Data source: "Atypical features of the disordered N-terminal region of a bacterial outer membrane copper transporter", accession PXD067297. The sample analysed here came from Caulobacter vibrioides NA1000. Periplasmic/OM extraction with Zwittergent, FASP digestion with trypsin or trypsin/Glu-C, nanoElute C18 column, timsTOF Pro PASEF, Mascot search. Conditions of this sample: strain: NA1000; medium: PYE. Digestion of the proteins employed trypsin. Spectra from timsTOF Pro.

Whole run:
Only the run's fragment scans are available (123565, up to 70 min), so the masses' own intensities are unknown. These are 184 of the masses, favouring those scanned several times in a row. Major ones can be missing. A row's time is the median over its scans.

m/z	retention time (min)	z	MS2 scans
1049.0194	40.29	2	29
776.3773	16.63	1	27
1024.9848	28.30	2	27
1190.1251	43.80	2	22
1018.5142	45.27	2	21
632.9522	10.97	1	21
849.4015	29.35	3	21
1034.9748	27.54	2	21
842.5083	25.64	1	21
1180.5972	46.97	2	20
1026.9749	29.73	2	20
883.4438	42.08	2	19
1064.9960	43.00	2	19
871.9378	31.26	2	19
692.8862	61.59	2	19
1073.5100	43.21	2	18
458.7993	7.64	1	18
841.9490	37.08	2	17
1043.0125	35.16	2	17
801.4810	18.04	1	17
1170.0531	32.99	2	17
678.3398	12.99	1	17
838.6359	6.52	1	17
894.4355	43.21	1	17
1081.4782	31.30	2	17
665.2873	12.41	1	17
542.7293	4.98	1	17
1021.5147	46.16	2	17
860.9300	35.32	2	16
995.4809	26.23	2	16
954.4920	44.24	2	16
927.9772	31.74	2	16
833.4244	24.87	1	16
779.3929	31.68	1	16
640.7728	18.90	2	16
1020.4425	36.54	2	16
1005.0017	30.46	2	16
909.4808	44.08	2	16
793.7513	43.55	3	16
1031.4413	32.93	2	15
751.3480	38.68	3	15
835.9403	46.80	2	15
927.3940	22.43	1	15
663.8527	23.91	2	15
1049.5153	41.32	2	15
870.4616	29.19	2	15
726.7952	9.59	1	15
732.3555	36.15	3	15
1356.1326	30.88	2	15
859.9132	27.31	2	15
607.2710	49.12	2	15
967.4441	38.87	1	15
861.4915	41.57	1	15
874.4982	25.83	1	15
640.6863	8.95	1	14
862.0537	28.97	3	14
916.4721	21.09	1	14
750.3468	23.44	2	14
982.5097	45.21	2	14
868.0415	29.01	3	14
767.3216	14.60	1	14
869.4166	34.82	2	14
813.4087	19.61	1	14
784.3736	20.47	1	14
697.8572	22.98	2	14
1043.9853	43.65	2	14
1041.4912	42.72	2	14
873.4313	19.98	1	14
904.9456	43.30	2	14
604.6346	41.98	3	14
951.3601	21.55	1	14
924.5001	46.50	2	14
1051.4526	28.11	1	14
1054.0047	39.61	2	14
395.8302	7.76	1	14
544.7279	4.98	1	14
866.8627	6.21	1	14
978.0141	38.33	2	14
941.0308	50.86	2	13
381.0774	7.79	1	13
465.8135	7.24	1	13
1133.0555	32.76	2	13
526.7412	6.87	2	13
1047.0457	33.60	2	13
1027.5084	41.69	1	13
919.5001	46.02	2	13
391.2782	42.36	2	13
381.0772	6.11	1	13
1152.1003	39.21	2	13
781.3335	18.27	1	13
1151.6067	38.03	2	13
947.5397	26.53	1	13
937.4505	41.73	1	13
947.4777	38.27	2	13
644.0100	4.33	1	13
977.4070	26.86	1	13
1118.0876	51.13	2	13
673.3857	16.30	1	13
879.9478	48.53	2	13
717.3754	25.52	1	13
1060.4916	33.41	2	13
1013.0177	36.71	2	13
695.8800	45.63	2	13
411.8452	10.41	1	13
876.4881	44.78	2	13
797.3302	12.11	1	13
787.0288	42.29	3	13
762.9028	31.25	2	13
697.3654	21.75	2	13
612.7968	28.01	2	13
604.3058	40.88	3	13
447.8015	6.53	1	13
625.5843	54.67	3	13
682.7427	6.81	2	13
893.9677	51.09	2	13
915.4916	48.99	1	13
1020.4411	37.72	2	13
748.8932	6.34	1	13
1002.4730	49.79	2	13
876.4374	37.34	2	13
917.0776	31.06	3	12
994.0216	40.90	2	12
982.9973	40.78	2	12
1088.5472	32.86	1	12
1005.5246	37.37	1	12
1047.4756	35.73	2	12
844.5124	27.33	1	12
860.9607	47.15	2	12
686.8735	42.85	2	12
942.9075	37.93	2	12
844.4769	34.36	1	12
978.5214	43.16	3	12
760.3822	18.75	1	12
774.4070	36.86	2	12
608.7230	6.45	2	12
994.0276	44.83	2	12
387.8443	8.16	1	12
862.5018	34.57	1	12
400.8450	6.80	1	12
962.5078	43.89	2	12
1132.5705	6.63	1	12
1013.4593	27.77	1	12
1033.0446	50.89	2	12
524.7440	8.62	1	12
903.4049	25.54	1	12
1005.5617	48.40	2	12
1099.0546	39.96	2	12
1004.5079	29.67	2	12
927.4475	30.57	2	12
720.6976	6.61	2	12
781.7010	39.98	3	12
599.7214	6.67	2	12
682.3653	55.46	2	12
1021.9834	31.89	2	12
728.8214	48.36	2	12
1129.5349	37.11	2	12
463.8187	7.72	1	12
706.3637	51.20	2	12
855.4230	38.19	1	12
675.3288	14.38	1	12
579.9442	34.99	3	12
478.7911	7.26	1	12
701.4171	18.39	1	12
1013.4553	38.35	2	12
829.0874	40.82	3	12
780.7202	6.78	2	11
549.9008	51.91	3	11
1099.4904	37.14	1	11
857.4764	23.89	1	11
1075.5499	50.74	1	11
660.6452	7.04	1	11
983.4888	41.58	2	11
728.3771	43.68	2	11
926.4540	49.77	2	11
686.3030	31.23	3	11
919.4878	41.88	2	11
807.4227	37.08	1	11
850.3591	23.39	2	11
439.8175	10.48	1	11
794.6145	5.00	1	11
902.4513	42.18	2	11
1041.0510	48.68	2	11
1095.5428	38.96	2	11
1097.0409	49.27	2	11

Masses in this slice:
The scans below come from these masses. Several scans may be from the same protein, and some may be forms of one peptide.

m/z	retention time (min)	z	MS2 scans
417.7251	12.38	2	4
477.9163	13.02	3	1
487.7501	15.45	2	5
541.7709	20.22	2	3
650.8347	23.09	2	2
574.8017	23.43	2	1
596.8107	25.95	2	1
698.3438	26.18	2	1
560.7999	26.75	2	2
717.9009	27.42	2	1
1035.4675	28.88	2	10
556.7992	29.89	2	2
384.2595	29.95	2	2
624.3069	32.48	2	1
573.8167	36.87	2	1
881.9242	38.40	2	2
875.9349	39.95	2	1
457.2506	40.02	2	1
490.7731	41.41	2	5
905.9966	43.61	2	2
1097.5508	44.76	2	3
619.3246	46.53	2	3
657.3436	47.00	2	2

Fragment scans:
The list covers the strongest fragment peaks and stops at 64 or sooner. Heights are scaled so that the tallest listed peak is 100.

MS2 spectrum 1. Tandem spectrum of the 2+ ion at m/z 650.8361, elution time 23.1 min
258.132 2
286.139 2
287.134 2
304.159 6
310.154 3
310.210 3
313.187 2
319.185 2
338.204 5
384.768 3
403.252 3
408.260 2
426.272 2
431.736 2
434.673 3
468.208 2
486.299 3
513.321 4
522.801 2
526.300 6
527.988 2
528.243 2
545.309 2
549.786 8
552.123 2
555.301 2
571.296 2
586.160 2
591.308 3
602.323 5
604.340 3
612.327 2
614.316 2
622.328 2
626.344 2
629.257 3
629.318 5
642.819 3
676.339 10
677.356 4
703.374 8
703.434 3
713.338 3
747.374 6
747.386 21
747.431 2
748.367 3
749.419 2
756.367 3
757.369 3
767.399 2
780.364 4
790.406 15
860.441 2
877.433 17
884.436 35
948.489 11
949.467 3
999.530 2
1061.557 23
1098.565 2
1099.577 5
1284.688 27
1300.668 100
Peptide candidates: {"TTTLHAMAAVER": "near certain, 99%"}
From: Aspartate racemase (CCNA_03387, A0A0H3CBG5)
Peaks accounted for:
286.139 b3-H2O
287.134 y2-NH3
304.159 y2
549.786 y10++
591.308 y11-H2O++
676.339 y6
747.386 y7
756.367 b7
884.436 y8
1098.565 y10
1300.668 prec

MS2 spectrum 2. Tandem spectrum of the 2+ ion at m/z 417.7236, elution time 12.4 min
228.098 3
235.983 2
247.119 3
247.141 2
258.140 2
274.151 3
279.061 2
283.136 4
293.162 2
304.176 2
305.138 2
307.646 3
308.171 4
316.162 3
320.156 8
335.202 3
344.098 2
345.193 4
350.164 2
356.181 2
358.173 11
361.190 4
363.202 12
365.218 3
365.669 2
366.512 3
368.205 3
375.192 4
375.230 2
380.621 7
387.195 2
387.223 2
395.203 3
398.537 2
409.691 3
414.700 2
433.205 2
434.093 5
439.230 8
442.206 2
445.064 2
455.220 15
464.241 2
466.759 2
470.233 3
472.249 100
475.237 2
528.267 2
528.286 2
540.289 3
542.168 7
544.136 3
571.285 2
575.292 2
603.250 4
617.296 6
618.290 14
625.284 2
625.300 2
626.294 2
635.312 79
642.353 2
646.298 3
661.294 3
Peptide candidates: {"AKYPAER": "likely, 80%"}
From: NADH-quinone oxidoreductase chain E (nuoE, A0A0H3C808), if the peptide is right
Peaks accounted for:
335.202 a3
345.193 b3-H2O
358.173 y3-NH3
363.202 b3
375.192 y3
455.220 y4-NH3
472.249 y4
617.296 y5-H2O
618.290 y5-NH3
635.312 y5

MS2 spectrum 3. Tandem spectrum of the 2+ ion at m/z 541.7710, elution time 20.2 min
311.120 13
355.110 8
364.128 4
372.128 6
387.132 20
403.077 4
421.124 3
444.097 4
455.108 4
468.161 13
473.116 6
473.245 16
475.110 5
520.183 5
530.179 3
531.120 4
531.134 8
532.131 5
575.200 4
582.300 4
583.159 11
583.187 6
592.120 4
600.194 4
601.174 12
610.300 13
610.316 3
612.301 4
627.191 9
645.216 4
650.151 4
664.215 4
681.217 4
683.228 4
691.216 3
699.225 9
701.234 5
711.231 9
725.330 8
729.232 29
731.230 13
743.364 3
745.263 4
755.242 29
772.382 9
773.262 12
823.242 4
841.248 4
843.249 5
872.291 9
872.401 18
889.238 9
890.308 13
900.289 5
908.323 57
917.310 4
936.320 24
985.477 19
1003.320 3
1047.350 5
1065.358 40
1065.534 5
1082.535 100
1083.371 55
Peptide candidates: {"PLFDHPSGGR": "likely, 80%"}
From: Glyoxalase family protein (CCNA_00157, A0A0H3C5B2), if the peptide is right
Peaks accounted for:
473.245 b4
582.300 a5
610.300 b5
725.330 y7
872.401 y8
985.477 y9
1082.535 prec

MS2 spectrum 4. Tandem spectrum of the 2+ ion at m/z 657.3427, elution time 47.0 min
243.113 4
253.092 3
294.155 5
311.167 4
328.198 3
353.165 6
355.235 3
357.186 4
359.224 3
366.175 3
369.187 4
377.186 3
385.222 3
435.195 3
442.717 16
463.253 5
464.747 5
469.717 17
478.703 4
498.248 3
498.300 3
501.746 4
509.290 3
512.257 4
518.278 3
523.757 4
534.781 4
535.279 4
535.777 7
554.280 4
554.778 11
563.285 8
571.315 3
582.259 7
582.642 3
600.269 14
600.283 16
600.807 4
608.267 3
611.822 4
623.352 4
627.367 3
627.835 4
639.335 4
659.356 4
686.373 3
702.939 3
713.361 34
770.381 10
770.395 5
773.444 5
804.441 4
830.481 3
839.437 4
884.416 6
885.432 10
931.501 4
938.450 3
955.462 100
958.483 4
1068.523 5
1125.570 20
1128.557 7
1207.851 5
Peptide candidates: {"HDVTFIGNAIGLG": "near certain, 99%"}
From: Lipid A 3-O-deacylase PagL (CCNA_03202, A0A0H3CBQ1)
Peaks accounted for:
253.092 b2
355.235 internal AIGL
357.186 b6++
359.224 y4
435.195 b4-H2O
442.717 b8++
469.717 b9-NH3++
534.781 b10++
535.279 b10++ 13C
554.280 b11-H2O++
554.778 b11-NH3++
563.285 b11++
582.259 b5-H2O
600.283 b5
713.361 b6
770.381 b7
884.416 b8
938.450 b9-NH3
955.462 b9
1125.570 b11

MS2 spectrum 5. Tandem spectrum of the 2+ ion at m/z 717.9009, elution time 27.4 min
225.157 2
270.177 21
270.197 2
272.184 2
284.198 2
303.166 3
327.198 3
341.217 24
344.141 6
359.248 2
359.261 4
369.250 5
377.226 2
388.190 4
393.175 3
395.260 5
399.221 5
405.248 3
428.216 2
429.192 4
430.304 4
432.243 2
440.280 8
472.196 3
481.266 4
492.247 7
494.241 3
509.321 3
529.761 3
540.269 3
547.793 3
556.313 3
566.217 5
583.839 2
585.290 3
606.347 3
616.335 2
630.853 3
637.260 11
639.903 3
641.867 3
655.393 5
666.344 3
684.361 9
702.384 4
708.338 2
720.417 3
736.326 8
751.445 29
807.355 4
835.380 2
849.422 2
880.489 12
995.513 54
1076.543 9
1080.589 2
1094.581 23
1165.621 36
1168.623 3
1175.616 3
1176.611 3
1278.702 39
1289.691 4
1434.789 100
Peptide candidates: {"GVLAVDEPSHAVIK": "near certain, 99%"}
From: Spermidine/putrescine import ATP-binding protein PotA (potA, A0A0H3CCT0)
Peaks accounted for:
270.177 b3
284.198 internal VLA
341.217 b4
359.261 y3
399.221 internal LAVD
430.304 y4
440.280 b5
494.241 b10-H2O++
529.761 b11-H2O++
547.793 y10++
630.853 y12-H2O++
666.344 b7-H2O
684.361 b7
751.445 y7
880.489 y8
995.513 y9
1076.543 b11
1094.581 y10
1165.621 y11
1175.616 b12
1176.611 b12 13C
1278.702 y12
1434.789 prec

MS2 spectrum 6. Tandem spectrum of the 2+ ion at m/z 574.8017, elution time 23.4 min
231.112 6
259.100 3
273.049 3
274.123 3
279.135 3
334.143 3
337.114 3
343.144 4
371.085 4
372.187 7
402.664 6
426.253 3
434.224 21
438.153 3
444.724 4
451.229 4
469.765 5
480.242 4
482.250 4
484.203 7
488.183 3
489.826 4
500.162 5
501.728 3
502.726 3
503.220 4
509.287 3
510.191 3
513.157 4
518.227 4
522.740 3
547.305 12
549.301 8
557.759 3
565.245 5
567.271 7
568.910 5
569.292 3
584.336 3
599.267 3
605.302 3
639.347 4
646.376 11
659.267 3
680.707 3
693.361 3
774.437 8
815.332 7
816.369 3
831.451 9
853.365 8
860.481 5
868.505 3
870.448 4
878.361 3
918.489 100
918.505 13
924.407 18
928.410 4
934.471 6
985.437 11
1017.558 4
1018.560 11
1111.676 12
Peptide candidates: {"MVSGQVLTADK": "near certain, 99%"}
From: non-reducing end alpha-L-arabinofuranosidase (abfA, A0A0H3C6Q9)
Peaks accounted for:
231.112 b2
372.187 internal VSGQ
434.224 y4
451.229 y9-NH3++
503.220 b5
509.287 y10++
547.305 y5
646.376 y6
774.437 y7
831.451 y8
870.448 b9-NH3
918.489 y9
1017.558 y10

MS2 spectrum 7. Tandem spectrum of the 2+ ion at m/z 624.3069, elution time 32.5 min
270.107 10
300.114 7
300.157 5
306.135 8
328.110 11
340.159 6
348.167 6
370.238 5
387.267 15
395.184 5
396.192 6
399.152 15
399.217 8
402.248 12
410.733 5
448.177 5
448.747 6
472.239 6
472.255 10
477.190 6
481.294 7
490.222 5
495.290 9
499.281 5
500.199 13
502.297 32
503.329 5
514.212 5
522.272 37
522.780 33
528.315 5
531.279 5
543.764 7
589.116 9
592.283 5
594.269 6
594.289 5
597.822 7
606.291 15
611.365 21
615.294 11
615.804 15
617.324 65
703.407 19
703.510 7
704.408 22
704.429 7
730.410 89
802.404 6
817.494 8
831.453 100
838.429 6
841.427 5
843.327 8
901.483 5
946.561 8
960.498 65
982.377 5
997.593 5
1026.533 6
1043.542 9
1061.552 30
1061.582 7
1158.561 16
Peptide candidates: {"ADTETLDDLVR": "near certain, 99%"}
From: Phytoene/squalene synthase family protein (CCNA_02066, A0A0H3CB12)
Peaks accounted for:
270.107 b3-H2O
300.157 y5-H2O++
370.238 y3-NH3
387.267 y3
399.152 b4-H2O
472.239 y8-NH3++
500.199 b5-H2O
502.297 y4
522.272 y9-H2O++
531.279 y9++
615.294 prec-H2O++
615.804 prec-NH3++
617.324 y5
730.410 y6
831.453 y7
843.327 b8-H2O
960.498 y8
1043.542 y9-H2O
1061.552 y9
1158.561 y10-H2O

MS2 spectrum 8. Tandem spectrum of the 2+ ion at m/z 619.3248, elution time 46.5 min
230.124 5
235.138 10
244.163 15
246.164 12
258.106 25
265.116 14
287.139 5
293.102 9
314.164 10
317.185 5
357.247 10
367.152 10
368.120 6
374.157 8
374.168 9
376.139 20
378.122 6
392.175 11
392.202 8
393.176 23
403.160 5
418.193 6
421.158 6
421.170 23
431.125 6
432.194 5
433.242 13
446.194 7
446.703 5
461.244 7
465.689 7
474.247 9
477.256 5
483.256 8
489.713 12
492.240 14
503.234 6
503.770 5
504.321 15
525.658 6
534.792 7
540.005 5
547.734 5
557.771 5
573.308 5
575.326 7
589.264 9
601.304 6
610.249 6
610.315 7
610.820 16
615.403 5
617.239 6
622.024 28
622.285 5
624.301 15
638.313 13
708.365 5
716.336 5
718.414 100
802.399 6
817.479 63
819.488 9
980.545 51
Peptide candidates: {"GAEYVVDFLPK": "near certain, 99%"}
From: Nitrogen regulatory protein P-II (glnB, A0A0H3C8U4)
Peaks accounted for:
244.163 y2
258.106 b3
357.247 y3
393.176 a4
403.160 b4-H2O
421.170 b4
504.321 y4
601.304 b6-H2O
610.315 prec-H2O++
610.820 prec-NH3++
716.336 b7-H2O
718.414 y6
817.479 y7
980.545 y8

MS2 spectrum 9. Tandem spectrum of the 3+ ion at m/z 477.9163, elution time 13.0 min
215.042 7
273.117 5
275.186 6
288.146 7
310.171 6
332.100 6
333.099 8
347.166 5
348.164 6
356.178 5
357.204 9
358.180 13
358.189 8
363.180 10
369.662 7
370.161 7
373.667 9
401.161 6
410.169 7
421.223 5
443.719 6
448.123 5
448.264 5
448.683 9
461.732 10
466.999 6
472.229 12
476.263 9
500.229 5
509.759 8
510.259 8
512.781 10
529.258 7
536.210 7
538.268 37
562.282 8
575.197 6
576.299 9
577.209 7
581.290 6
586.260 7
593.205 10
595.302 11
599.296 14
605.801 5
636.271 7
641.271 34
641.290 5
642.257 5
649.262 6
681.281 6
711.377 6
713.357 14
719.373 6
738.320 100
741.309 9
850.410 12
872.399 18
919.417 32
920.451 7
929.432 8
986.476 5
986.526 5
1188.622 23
Peptide candidates: {"DKIGPAHHVSADGK": "likely, 75%"}
From: NADH-quinone oxidoreductase chain E (nuoE, A0A0H3C808), if the peptide is right
Peaks accounted for:
509.759 y10++
510.259 y10++ 13C
529.258 y11-H2O++
538.268 y11++
576.299 y6
605.801 b12-H2O++
713.357 y7
719.373 b7
850.410 y8
1188.622 y12

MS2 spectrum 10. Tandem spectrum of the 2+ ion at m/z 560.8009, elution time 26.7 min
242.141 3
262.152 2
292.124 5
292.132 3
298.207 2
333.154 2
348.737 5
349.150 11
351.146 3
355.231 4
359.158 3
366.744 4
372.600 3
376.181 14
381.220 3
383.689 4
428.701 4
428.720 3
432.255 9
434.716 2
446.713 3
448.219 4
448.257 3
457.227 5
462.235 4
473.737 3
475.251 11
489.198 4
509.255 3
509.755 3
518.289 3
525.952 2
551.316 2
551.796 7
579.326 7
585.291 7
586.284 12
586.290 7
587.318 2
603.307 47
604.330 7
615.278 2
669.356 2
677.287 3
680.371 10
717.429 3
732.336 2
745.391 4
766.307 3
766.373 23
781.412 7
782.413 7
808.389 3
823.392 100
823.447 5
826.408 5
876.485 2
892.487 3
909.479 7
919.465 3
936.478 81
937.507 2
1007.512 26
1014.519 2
Peptide candidates: {"LALGYQVNDK": "near certain, 99%"}
From: Lipid A 3-O-deacylase PagL (CCNA_03202, A0A0H3CBQ1)
Peaks accounted for:
298.207 b3
349.150 internal GYQ
355.231 b4
359.158 y3-NH3
376.181 y3
383.689 y6++
448.219 internal GYQV
462.235 internal LGYQ
475.251 y4
518.289 b5
551.796 prec-H2O++
585.291 y5-H2O
586.284 y5-NH3
603.307 y5
766.373 y6
823.392 y7
919.465 y8-NH3
936.478 y8
1007.512 y9

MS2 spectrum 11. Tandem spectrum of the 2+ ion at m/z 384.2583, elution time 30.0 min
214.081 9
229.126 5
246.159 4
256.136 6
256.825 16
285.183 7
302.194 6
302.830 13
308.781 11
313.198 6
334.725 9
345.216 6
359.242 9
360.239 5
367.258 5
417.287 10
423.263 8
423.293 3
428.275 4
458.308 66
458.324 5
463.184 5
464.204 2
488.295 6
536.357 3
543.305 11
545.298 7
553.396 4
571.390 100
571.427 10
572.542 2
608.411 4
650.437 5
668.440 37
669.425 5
Peptide candidates: {"VPLVLAR": "near certain, 99%"}
From: Aspartate racemase (CCNA_02113, A0A0H3C877)
Peaks accounted for:
229.126 y2-NH3
246.159 y2
334.725 y6++
359.242 y3
423.293 internal PLVL
458.308 y4
571.390 y5
668.440 y6

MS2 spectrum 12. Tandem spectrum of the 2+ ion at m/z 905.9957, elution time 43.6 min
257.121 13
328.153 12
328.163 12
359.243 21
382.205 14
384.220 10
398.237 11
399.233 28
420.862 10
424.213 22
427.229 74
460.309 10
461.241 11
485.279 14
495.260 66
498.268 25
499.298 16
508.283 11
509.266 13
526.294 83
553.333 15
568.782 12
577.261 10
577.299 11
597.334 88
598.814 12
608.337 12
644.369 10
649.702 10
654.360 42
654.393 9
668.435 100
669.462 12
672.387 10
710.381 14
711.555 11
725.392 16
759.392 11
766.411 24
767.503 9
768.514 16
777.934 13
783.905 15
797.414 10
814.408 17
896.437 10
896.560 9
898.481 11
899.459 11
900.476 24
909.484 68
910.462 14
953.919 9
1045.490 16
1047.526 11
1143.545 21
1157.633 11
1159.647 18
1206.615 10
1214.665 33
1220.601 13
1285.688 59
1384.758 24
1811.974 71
Peptide candidates: {"GAQAVVAGC(cam)TEVPLVLAR": "near certain, 99%"}
From: Aspartate racemase (CCNA_02113, A0A0H3C877)
Peaks accounted for:
257.121 b3
328.163 b4
359.243 y3
398.237 internal QAVV
399.233 a5
427.229 b5
499.298 y9++
508.283 b6-H2O
509.266 b6-NH3
526.294 b6
597.334 b7
654.360 b8
668.435 y6
767.503 y7
777.934 y15++
896.560 y8
1143.545 b12
1157.633 y10
1214.665 y11
1285.688 y12
1384.758 y13

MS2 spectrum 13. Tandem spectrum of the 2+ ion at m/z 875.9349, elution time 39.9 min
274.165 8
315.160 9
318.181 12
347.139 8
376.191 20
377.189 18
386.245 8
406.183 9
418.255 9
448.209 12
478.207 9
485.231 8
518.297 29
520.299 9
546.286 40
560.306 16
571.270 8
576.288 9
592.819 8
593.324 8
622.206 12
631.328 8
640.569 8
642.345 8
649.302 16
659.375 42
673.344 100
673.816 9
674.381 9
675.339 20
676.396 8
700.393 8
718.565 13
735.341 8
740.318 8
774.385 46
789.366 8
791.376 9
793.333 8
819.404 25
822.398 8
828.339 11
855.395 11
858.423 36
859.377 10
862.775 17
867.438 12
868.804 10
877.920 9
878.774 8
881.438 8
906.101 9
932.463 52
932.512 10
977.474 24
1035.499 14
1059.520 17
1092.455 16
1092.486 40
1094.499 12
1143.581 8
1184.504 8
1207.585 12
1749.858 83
Peptide candidates: {"VAFVQ(deam)LC(cam)GTTPC(cam)QLR": "very likely, 95%"}
From: NADH-quinone oxidoreductase chain E (nuoE, A0A0H3C808)
Peaks accounted for:
318.181 b3
518.297 a5
546.286 b5
576.288 y4
642.345 b6-NH3
659.375 b6
673.344 y5
774.385 y6
819.404 b7
858.423 b8-H2O
932.463 y8
977.474 b9
1092.486 y9

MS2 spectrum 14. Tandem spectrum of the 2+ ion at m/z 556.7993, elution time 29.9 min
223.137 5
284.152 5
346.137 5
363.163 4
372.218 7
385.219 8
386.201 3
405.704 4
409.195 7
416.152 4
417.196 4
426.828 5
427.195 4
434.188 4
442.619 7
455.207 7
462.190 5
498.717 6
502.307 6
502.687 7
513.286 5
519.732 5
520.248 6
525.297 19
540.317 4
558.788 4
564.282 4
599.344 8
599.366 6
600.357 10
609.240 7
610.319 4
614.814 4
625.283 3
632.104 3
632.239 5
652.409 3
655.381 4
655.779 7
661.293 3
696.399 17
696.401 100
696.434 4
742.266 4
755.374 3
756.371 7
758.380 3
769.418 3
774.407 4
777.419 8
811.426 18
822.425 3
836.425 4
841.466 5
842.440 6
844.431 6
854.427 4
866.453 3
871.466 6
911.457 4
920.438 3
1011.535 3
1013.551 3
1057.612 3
Peptide candidates: {"TSIDPPDVIR": "near certain, 99%"}
From: Conserved hypothetical membrane protein (CCNA_02451, A0A0H3CAP1)
Peaks accounted for:
417.196 b4
502.307 y4
599.344 y5
696.401 y6
811.426 y7
1011.535 y9

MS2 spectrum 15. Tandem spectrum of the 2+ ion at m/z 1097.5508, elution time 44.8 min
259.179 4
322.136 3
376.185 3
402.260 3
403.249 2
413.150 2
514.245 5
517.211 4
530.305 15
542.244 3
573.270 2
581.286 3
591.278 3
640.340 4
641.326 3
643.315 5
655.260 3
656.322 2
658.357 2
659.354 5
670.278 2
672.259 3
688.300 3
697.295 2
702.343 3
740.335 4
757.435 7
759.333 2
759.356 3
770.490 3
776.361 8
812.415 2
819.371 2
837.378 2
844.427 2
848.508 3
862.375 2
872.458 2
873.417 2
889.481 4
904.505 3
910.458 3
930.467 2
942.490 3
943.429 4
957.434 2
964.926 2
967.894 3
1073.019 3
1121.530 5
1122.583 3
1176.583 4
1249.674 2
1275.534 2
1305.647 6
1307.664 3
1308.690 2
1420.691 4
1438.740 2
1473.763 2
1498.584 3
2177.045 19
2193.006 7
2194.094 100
Peptide candidates: {"IFDTNNALGQTDFVQQLNR": "very likely, 90%"}
From: Flagellar M-ring protein (fliF, Q04954)
Peaks accounted for:
376.185 b3
530.305 y4
573.270 b5-H2O
591.278 b5
641.326 y5-NH3
658.357 y5
688.300 b6-NH3
757.435 y6
759.333 b7-NH3
776.361 b7
904.505 y7
1305.647 y11
2194.094 prec

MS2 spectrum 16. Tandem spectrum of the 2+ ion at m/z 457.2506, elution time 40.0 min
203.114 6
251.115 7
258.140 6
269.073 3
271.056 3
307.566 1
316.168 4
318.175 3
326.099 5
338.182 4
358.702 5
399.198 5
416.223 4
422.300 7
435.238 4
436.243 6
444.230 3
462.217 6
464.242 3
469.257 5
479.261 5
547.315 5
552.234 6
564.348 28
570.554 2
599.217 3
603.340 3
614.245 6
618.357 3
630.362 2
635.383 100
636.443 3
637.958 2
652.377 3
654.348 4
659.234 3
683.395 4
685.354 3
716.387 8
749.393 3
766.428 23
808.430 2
Peptide candidates: {"FMALLYR": "very likely, 95%"}
From: Aspartate racemase (CCNA_02113, A0A0H3C877)
Peaks accounted for:
316.168 internal MAL
338.182 y2
547.315 y4-NH3
564.348 y4
618.357 y5-NH3
635.383 y5
749.393 y6-NH3
766.428 y6

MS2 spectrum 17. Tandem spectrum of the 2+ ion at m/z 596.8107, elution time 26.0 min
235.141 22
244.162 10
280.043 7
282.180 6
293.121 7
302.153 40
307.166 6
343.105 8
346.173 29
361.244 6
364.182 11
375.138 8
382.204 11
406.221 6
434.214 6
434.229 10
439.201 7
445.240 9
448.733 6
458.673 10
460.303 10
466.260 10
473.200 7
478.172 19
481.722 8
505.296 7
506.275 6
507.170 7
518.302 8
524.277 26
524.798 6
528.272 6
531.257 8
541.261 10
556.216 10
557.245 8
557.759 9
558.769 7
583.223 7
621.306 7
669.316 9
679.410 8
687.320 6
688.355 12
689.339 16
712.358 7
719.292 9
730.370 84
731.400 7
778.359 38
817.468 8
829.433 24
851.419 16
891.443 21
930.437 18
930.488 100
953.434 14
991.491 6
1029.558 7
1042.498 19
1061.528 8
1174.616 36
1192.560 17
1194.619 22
Peptide candidates: {"YVTVGSNDLPK": "near certain, 99%"}
From: Glyoxalase family protein (CCNA_00157, A0A0H3C5B2)
Peaks accounted for:
235.141 a2
244.162 y2
346.173 b3-H2O
364.182 b3
406.221 y8-H2O++
445.240 b4-H2O
506.275 y10-H2O++
712.358 y7-H2O
730.370 y7
829.433 y8
930.488 y9
1029.558 y10

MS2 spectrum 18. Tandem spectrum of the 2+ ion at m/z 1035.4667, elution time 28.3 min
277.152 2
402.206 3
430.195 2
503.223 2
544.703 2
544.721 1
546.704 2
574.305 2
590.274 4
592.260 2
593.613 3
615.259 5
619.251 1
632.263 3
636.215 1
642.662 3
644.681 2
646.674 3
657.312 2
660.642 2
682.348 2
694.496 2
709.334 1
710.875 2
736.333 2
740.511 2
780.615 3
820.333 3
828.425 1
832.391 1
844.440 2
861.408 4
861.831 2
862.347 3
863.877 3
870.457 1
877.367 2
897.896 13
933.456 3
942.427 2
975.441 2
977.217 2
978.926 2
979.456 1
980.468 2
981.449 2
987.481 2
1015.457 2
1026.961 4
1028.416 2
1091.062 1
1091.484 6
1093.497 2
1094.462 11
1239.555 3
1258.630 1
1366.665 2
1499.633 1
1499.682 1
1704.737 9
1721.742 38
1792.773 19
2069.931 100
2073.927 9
Peptide candidates: unassigned

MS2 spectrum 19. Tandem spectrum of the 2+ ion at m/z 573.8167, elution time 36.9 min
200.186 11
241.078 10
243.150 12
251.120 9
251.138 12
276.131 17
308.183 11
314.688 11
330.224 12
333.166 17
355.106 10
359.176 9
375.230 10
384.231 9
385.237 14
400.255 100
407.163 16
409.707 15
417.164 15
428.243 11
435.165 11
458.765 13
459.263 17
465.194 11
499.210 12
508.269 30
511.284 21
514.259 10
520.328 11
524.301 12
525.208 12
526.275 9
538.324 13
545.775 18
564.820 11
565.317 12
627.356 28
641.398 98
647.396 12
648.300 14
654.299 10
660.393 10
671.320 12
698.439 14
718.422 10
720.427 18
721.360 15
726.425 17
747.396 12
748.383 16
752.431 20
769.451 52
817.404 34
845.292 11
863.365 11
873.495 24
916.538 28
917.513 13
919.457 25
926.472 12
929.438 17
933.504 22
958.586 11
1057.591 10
Peptide candidates: {"VMFQLQPVGK": "toss-up, 50%"}
From: NADH-quinone oxidoreductase chain E (nuoE, A0A0H3C808), if the peptide is right
Peaks accounted for:
385.237 y7++
400.255 y4
458.765 y8++
511.284 y5-NH3
564.820 prec-H2O++
565.317 prec-NH3++
641.398 y6
747.396 b6
752.431 y7-NH3
769.451 y7
916.538 y8
926.472 b8-NH3

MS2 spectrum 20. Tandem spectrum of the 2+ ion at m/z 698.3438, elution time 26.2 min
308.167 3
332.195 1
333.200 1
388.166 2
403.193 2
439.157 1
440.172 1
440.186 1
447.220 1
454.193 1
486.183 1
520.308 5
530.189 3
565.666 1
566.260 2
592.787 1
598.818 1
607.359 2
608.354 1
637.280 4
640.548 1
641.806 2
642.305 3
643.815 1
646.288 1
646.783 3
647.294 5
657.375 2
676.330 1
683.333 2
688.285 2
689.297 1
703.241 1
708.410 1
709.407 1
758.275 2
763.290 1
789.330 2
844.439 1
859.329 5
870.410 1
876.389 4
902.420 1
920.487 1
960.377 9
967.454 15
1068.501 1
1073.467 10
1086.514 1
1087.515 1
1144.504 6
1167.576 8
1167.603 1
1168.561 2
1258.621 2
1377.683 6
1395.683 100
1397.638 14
Peptide candidates: {"HGLSVLTPDADDR": "very likely, 90%"}
From: Aspartate racemase (CCNA_03387, A0A0H3CBG5)
Peaks accounted for:
308.167 b3
592.787 y11-NH3++
607.359 b6
688.285 y6
708.410 b7
789.330 y7
902.420 y8
920.487 b9
1258.621 y12
1395.683 prec

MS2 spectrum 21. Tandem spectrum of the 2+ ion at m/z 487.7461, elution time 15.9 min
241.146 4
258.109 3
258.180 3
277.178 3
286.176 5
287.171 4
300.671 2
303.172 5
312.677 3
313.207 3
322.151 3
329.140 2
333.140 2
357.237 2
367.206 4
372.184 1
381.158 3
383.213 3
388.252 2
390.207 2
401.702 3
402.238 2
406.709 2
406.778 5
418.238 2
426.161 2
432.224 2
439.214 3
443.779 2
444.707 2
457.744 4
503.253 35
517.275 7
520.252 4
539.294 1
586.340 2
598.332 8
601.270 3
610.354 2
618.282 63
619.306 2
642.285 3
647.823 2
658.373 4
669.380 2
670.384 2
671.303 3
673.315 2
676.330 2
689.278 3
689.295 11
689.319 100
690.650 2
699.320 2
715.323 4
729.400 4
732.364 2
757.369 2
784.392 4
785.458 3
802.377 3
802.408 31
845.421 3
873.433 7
Peptide candidates: {"TAIADAEQR": "near certain, 99%"}
Peaks accounted for:
258.109 internal EQ
258.180 a3
286.176 b3
303.172 y2
401.702 y7++
432.224 y3
503.253 y4
618.282 y5
671.303 y6-H2O
689.319 y6
784.392 y7-H2O
802.408 y7
873.433 y8

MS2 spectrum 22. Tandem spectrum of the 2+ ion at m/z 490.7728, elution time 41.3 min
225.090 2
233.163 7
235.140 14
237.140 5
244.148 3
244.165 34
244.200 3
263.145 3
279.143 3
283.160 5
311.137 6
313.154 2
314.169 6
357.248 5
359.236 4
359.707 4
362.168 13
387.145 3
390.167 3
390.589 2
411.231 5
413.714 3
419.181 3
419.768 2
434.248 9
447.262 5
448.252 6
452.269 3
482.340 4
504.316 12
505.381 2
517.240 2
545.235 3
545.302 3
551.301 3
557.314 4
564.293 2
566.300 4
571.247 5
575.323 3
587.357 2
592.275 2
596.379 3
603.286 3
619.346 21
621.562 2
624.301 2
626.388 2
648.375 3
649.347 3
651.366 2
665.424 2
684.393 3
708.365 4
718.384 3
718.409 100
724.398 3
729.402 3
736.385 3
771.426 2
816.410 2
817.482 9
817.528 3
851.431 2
Against scan 8, this peptide measures about 257.10 Da lighter. Shared peaks include scan 8's y2, y3, y4, y6 and y7.
Peptide candidates: {"YVVDFLPK": "near certain, 99%"}
From: Nitrogen regulatory protein P-II (glnB, A0A0H3C8U4)
Peaks accounted for:
235.140 a2
244.148 y4-NH3++
244.165 y2
314.169 internal VVD
357.248 y3
359.707 y6++
362.168 internal VDF
504.316 y4
619.346 y5
624.301 b5
718.409 y6
817.482 y7

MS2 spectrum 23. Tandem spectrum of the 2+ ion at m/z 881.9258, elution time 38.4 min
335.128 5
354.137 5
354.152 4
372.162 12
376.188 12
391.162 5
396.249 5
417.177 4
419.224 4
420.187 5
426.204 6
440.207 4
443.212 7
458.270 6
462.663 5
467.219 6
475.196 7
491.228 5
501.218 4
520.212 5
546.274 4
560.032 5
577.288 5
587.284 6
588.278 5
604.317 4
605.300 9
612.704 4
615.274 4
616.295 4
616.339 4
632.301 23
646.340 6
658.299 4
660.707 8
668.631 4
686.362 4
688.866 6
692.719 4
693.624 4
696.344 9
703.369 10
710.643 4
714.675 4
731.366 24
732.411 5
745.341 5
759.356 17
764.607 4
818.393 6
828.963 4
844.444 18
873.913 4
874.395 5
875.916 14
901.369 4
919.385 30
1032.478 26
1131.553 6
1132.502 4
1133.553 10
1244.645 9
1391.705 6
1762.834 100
Peptide candidates: {"AGGADFLVLC(cam)TNTMHR": "near certain, 99%"}
From: Aspartate racemase (CCNA_03387, A0A0H3CBG5)
Peaks accounted for:
354.137 b5-H2O
376.188 internal DFL
391.162 internal GADF
443.212 y3
501.218 b6-H2O
632.301 b7
658.299 y5
696.344 y11++
731.366 b8
745.341 y12-NH3++
759.356 y6
844.444 b9
901.369 y7-H2O
919.385 y7
1032.478 y8
1131.553 y9
1244.645 y10
1391.705 y11
1762.834 prec

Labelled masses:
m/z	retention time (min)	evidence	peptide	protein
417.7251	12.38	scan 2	AKYPAER (uncertain)	nuoE, if the peptide is right
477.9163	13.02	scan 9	DKIGPAHHVSADGK (uncertain)	nuoE, if the peptide is right
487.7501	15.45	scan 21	TAIADAEQR	-
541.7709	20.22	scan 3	PLFDHPSGGR (uncertain)	Glyoxalase family protein (A0A0H3C5B2), if the peptide is right
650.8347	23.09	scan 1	TTTLHAMAAVER	Aspartate racemase (A0A0H3CBG5)
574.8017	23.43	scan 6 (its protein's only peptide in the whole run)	MVSGQVLTADK	abfA (rests on one peptide)
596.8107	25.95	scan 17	YVTVGSNDLPK	Glyoxalase family protein (A0A0H3C5B2)
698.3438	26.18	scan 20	HGLSVLTPDADDR	Aspartate racemase (A0A0H3CBG5)
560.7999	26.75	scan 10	LALGYQVNDK	Lipid A 3-O-deacylase PagL (A0A0H3CBQ1)
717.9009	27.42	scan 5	GVLAVDEPSHAVIK	potA
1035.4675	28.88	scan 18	not assigned	-
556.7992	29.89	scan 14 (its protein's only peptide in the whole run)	TSIDPPDVIR	Conserved hypothetical membrane protein (A0A0H3CAP1) (rests on one peptide)
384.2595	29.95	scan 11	VPLVLAR	Aspartate racemase (A0A0H3C877)
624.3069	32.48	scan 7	ADTETLDDLVR	Phytoene/squalene synthase family protein (A0A0H3CB12)
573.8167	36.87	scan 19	VMFQLQPVGK (only a guess)	nuoE, if the peptide is right
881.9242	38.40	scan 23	AGGADFLVLC(cam)TNTMHR	Aspartate racemase (A0A0H3CBG5)
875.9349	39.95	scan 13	VAFVQ(deam)LC(cam)GTTPC(cam)QLR	nuoE
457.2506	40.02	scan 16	FMALLYR	Aspartate racemase (A0A0H3C877)
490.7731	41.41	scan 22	YVVDFLPK	glnB
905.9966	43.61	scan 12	GAQAVVAGC(cam)TEVPLVLAR	Aspartate racemase (A0A0H3C877)
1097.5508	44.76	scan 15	IFDTNNALGQTDFVQQLNR	fliF
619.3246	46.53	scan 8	GAEYVVDFLPK	glnB
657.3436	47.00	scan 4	HDVTFIGNAIGLG	Lipid A 3-O-deacylase PagL (A0A0H3CBQ1)

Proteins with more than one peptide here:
- Scans 1, 20 and 23: 3 peptides of Aspartate racemase (CCNA_03387, A0A0H3CBG5). These scans cover residues 76-91, 145-157 and 219-230 of its 237 residues.
- Scans 4 and 10: 2 peptides of Lipid A 3-O-deacylase PagL (CCNA_03202, A0A0H3CBQ1). These scans cover residues 38-50 and 164-173 of its 208 residues.
- Scans 8 and 22: 2 peptides of Nitrogen regulatory protein P-II (glnB, A0A0H3C8U4). These scans cover residues 48-58 of its 112 residues.
- Scans 11, 12 and 16: 3 peptides of Aspartate racemase (CCNA_02113, A0A0H3C877). These scans cover residues 149-155 and 180-197 of its 222 residues.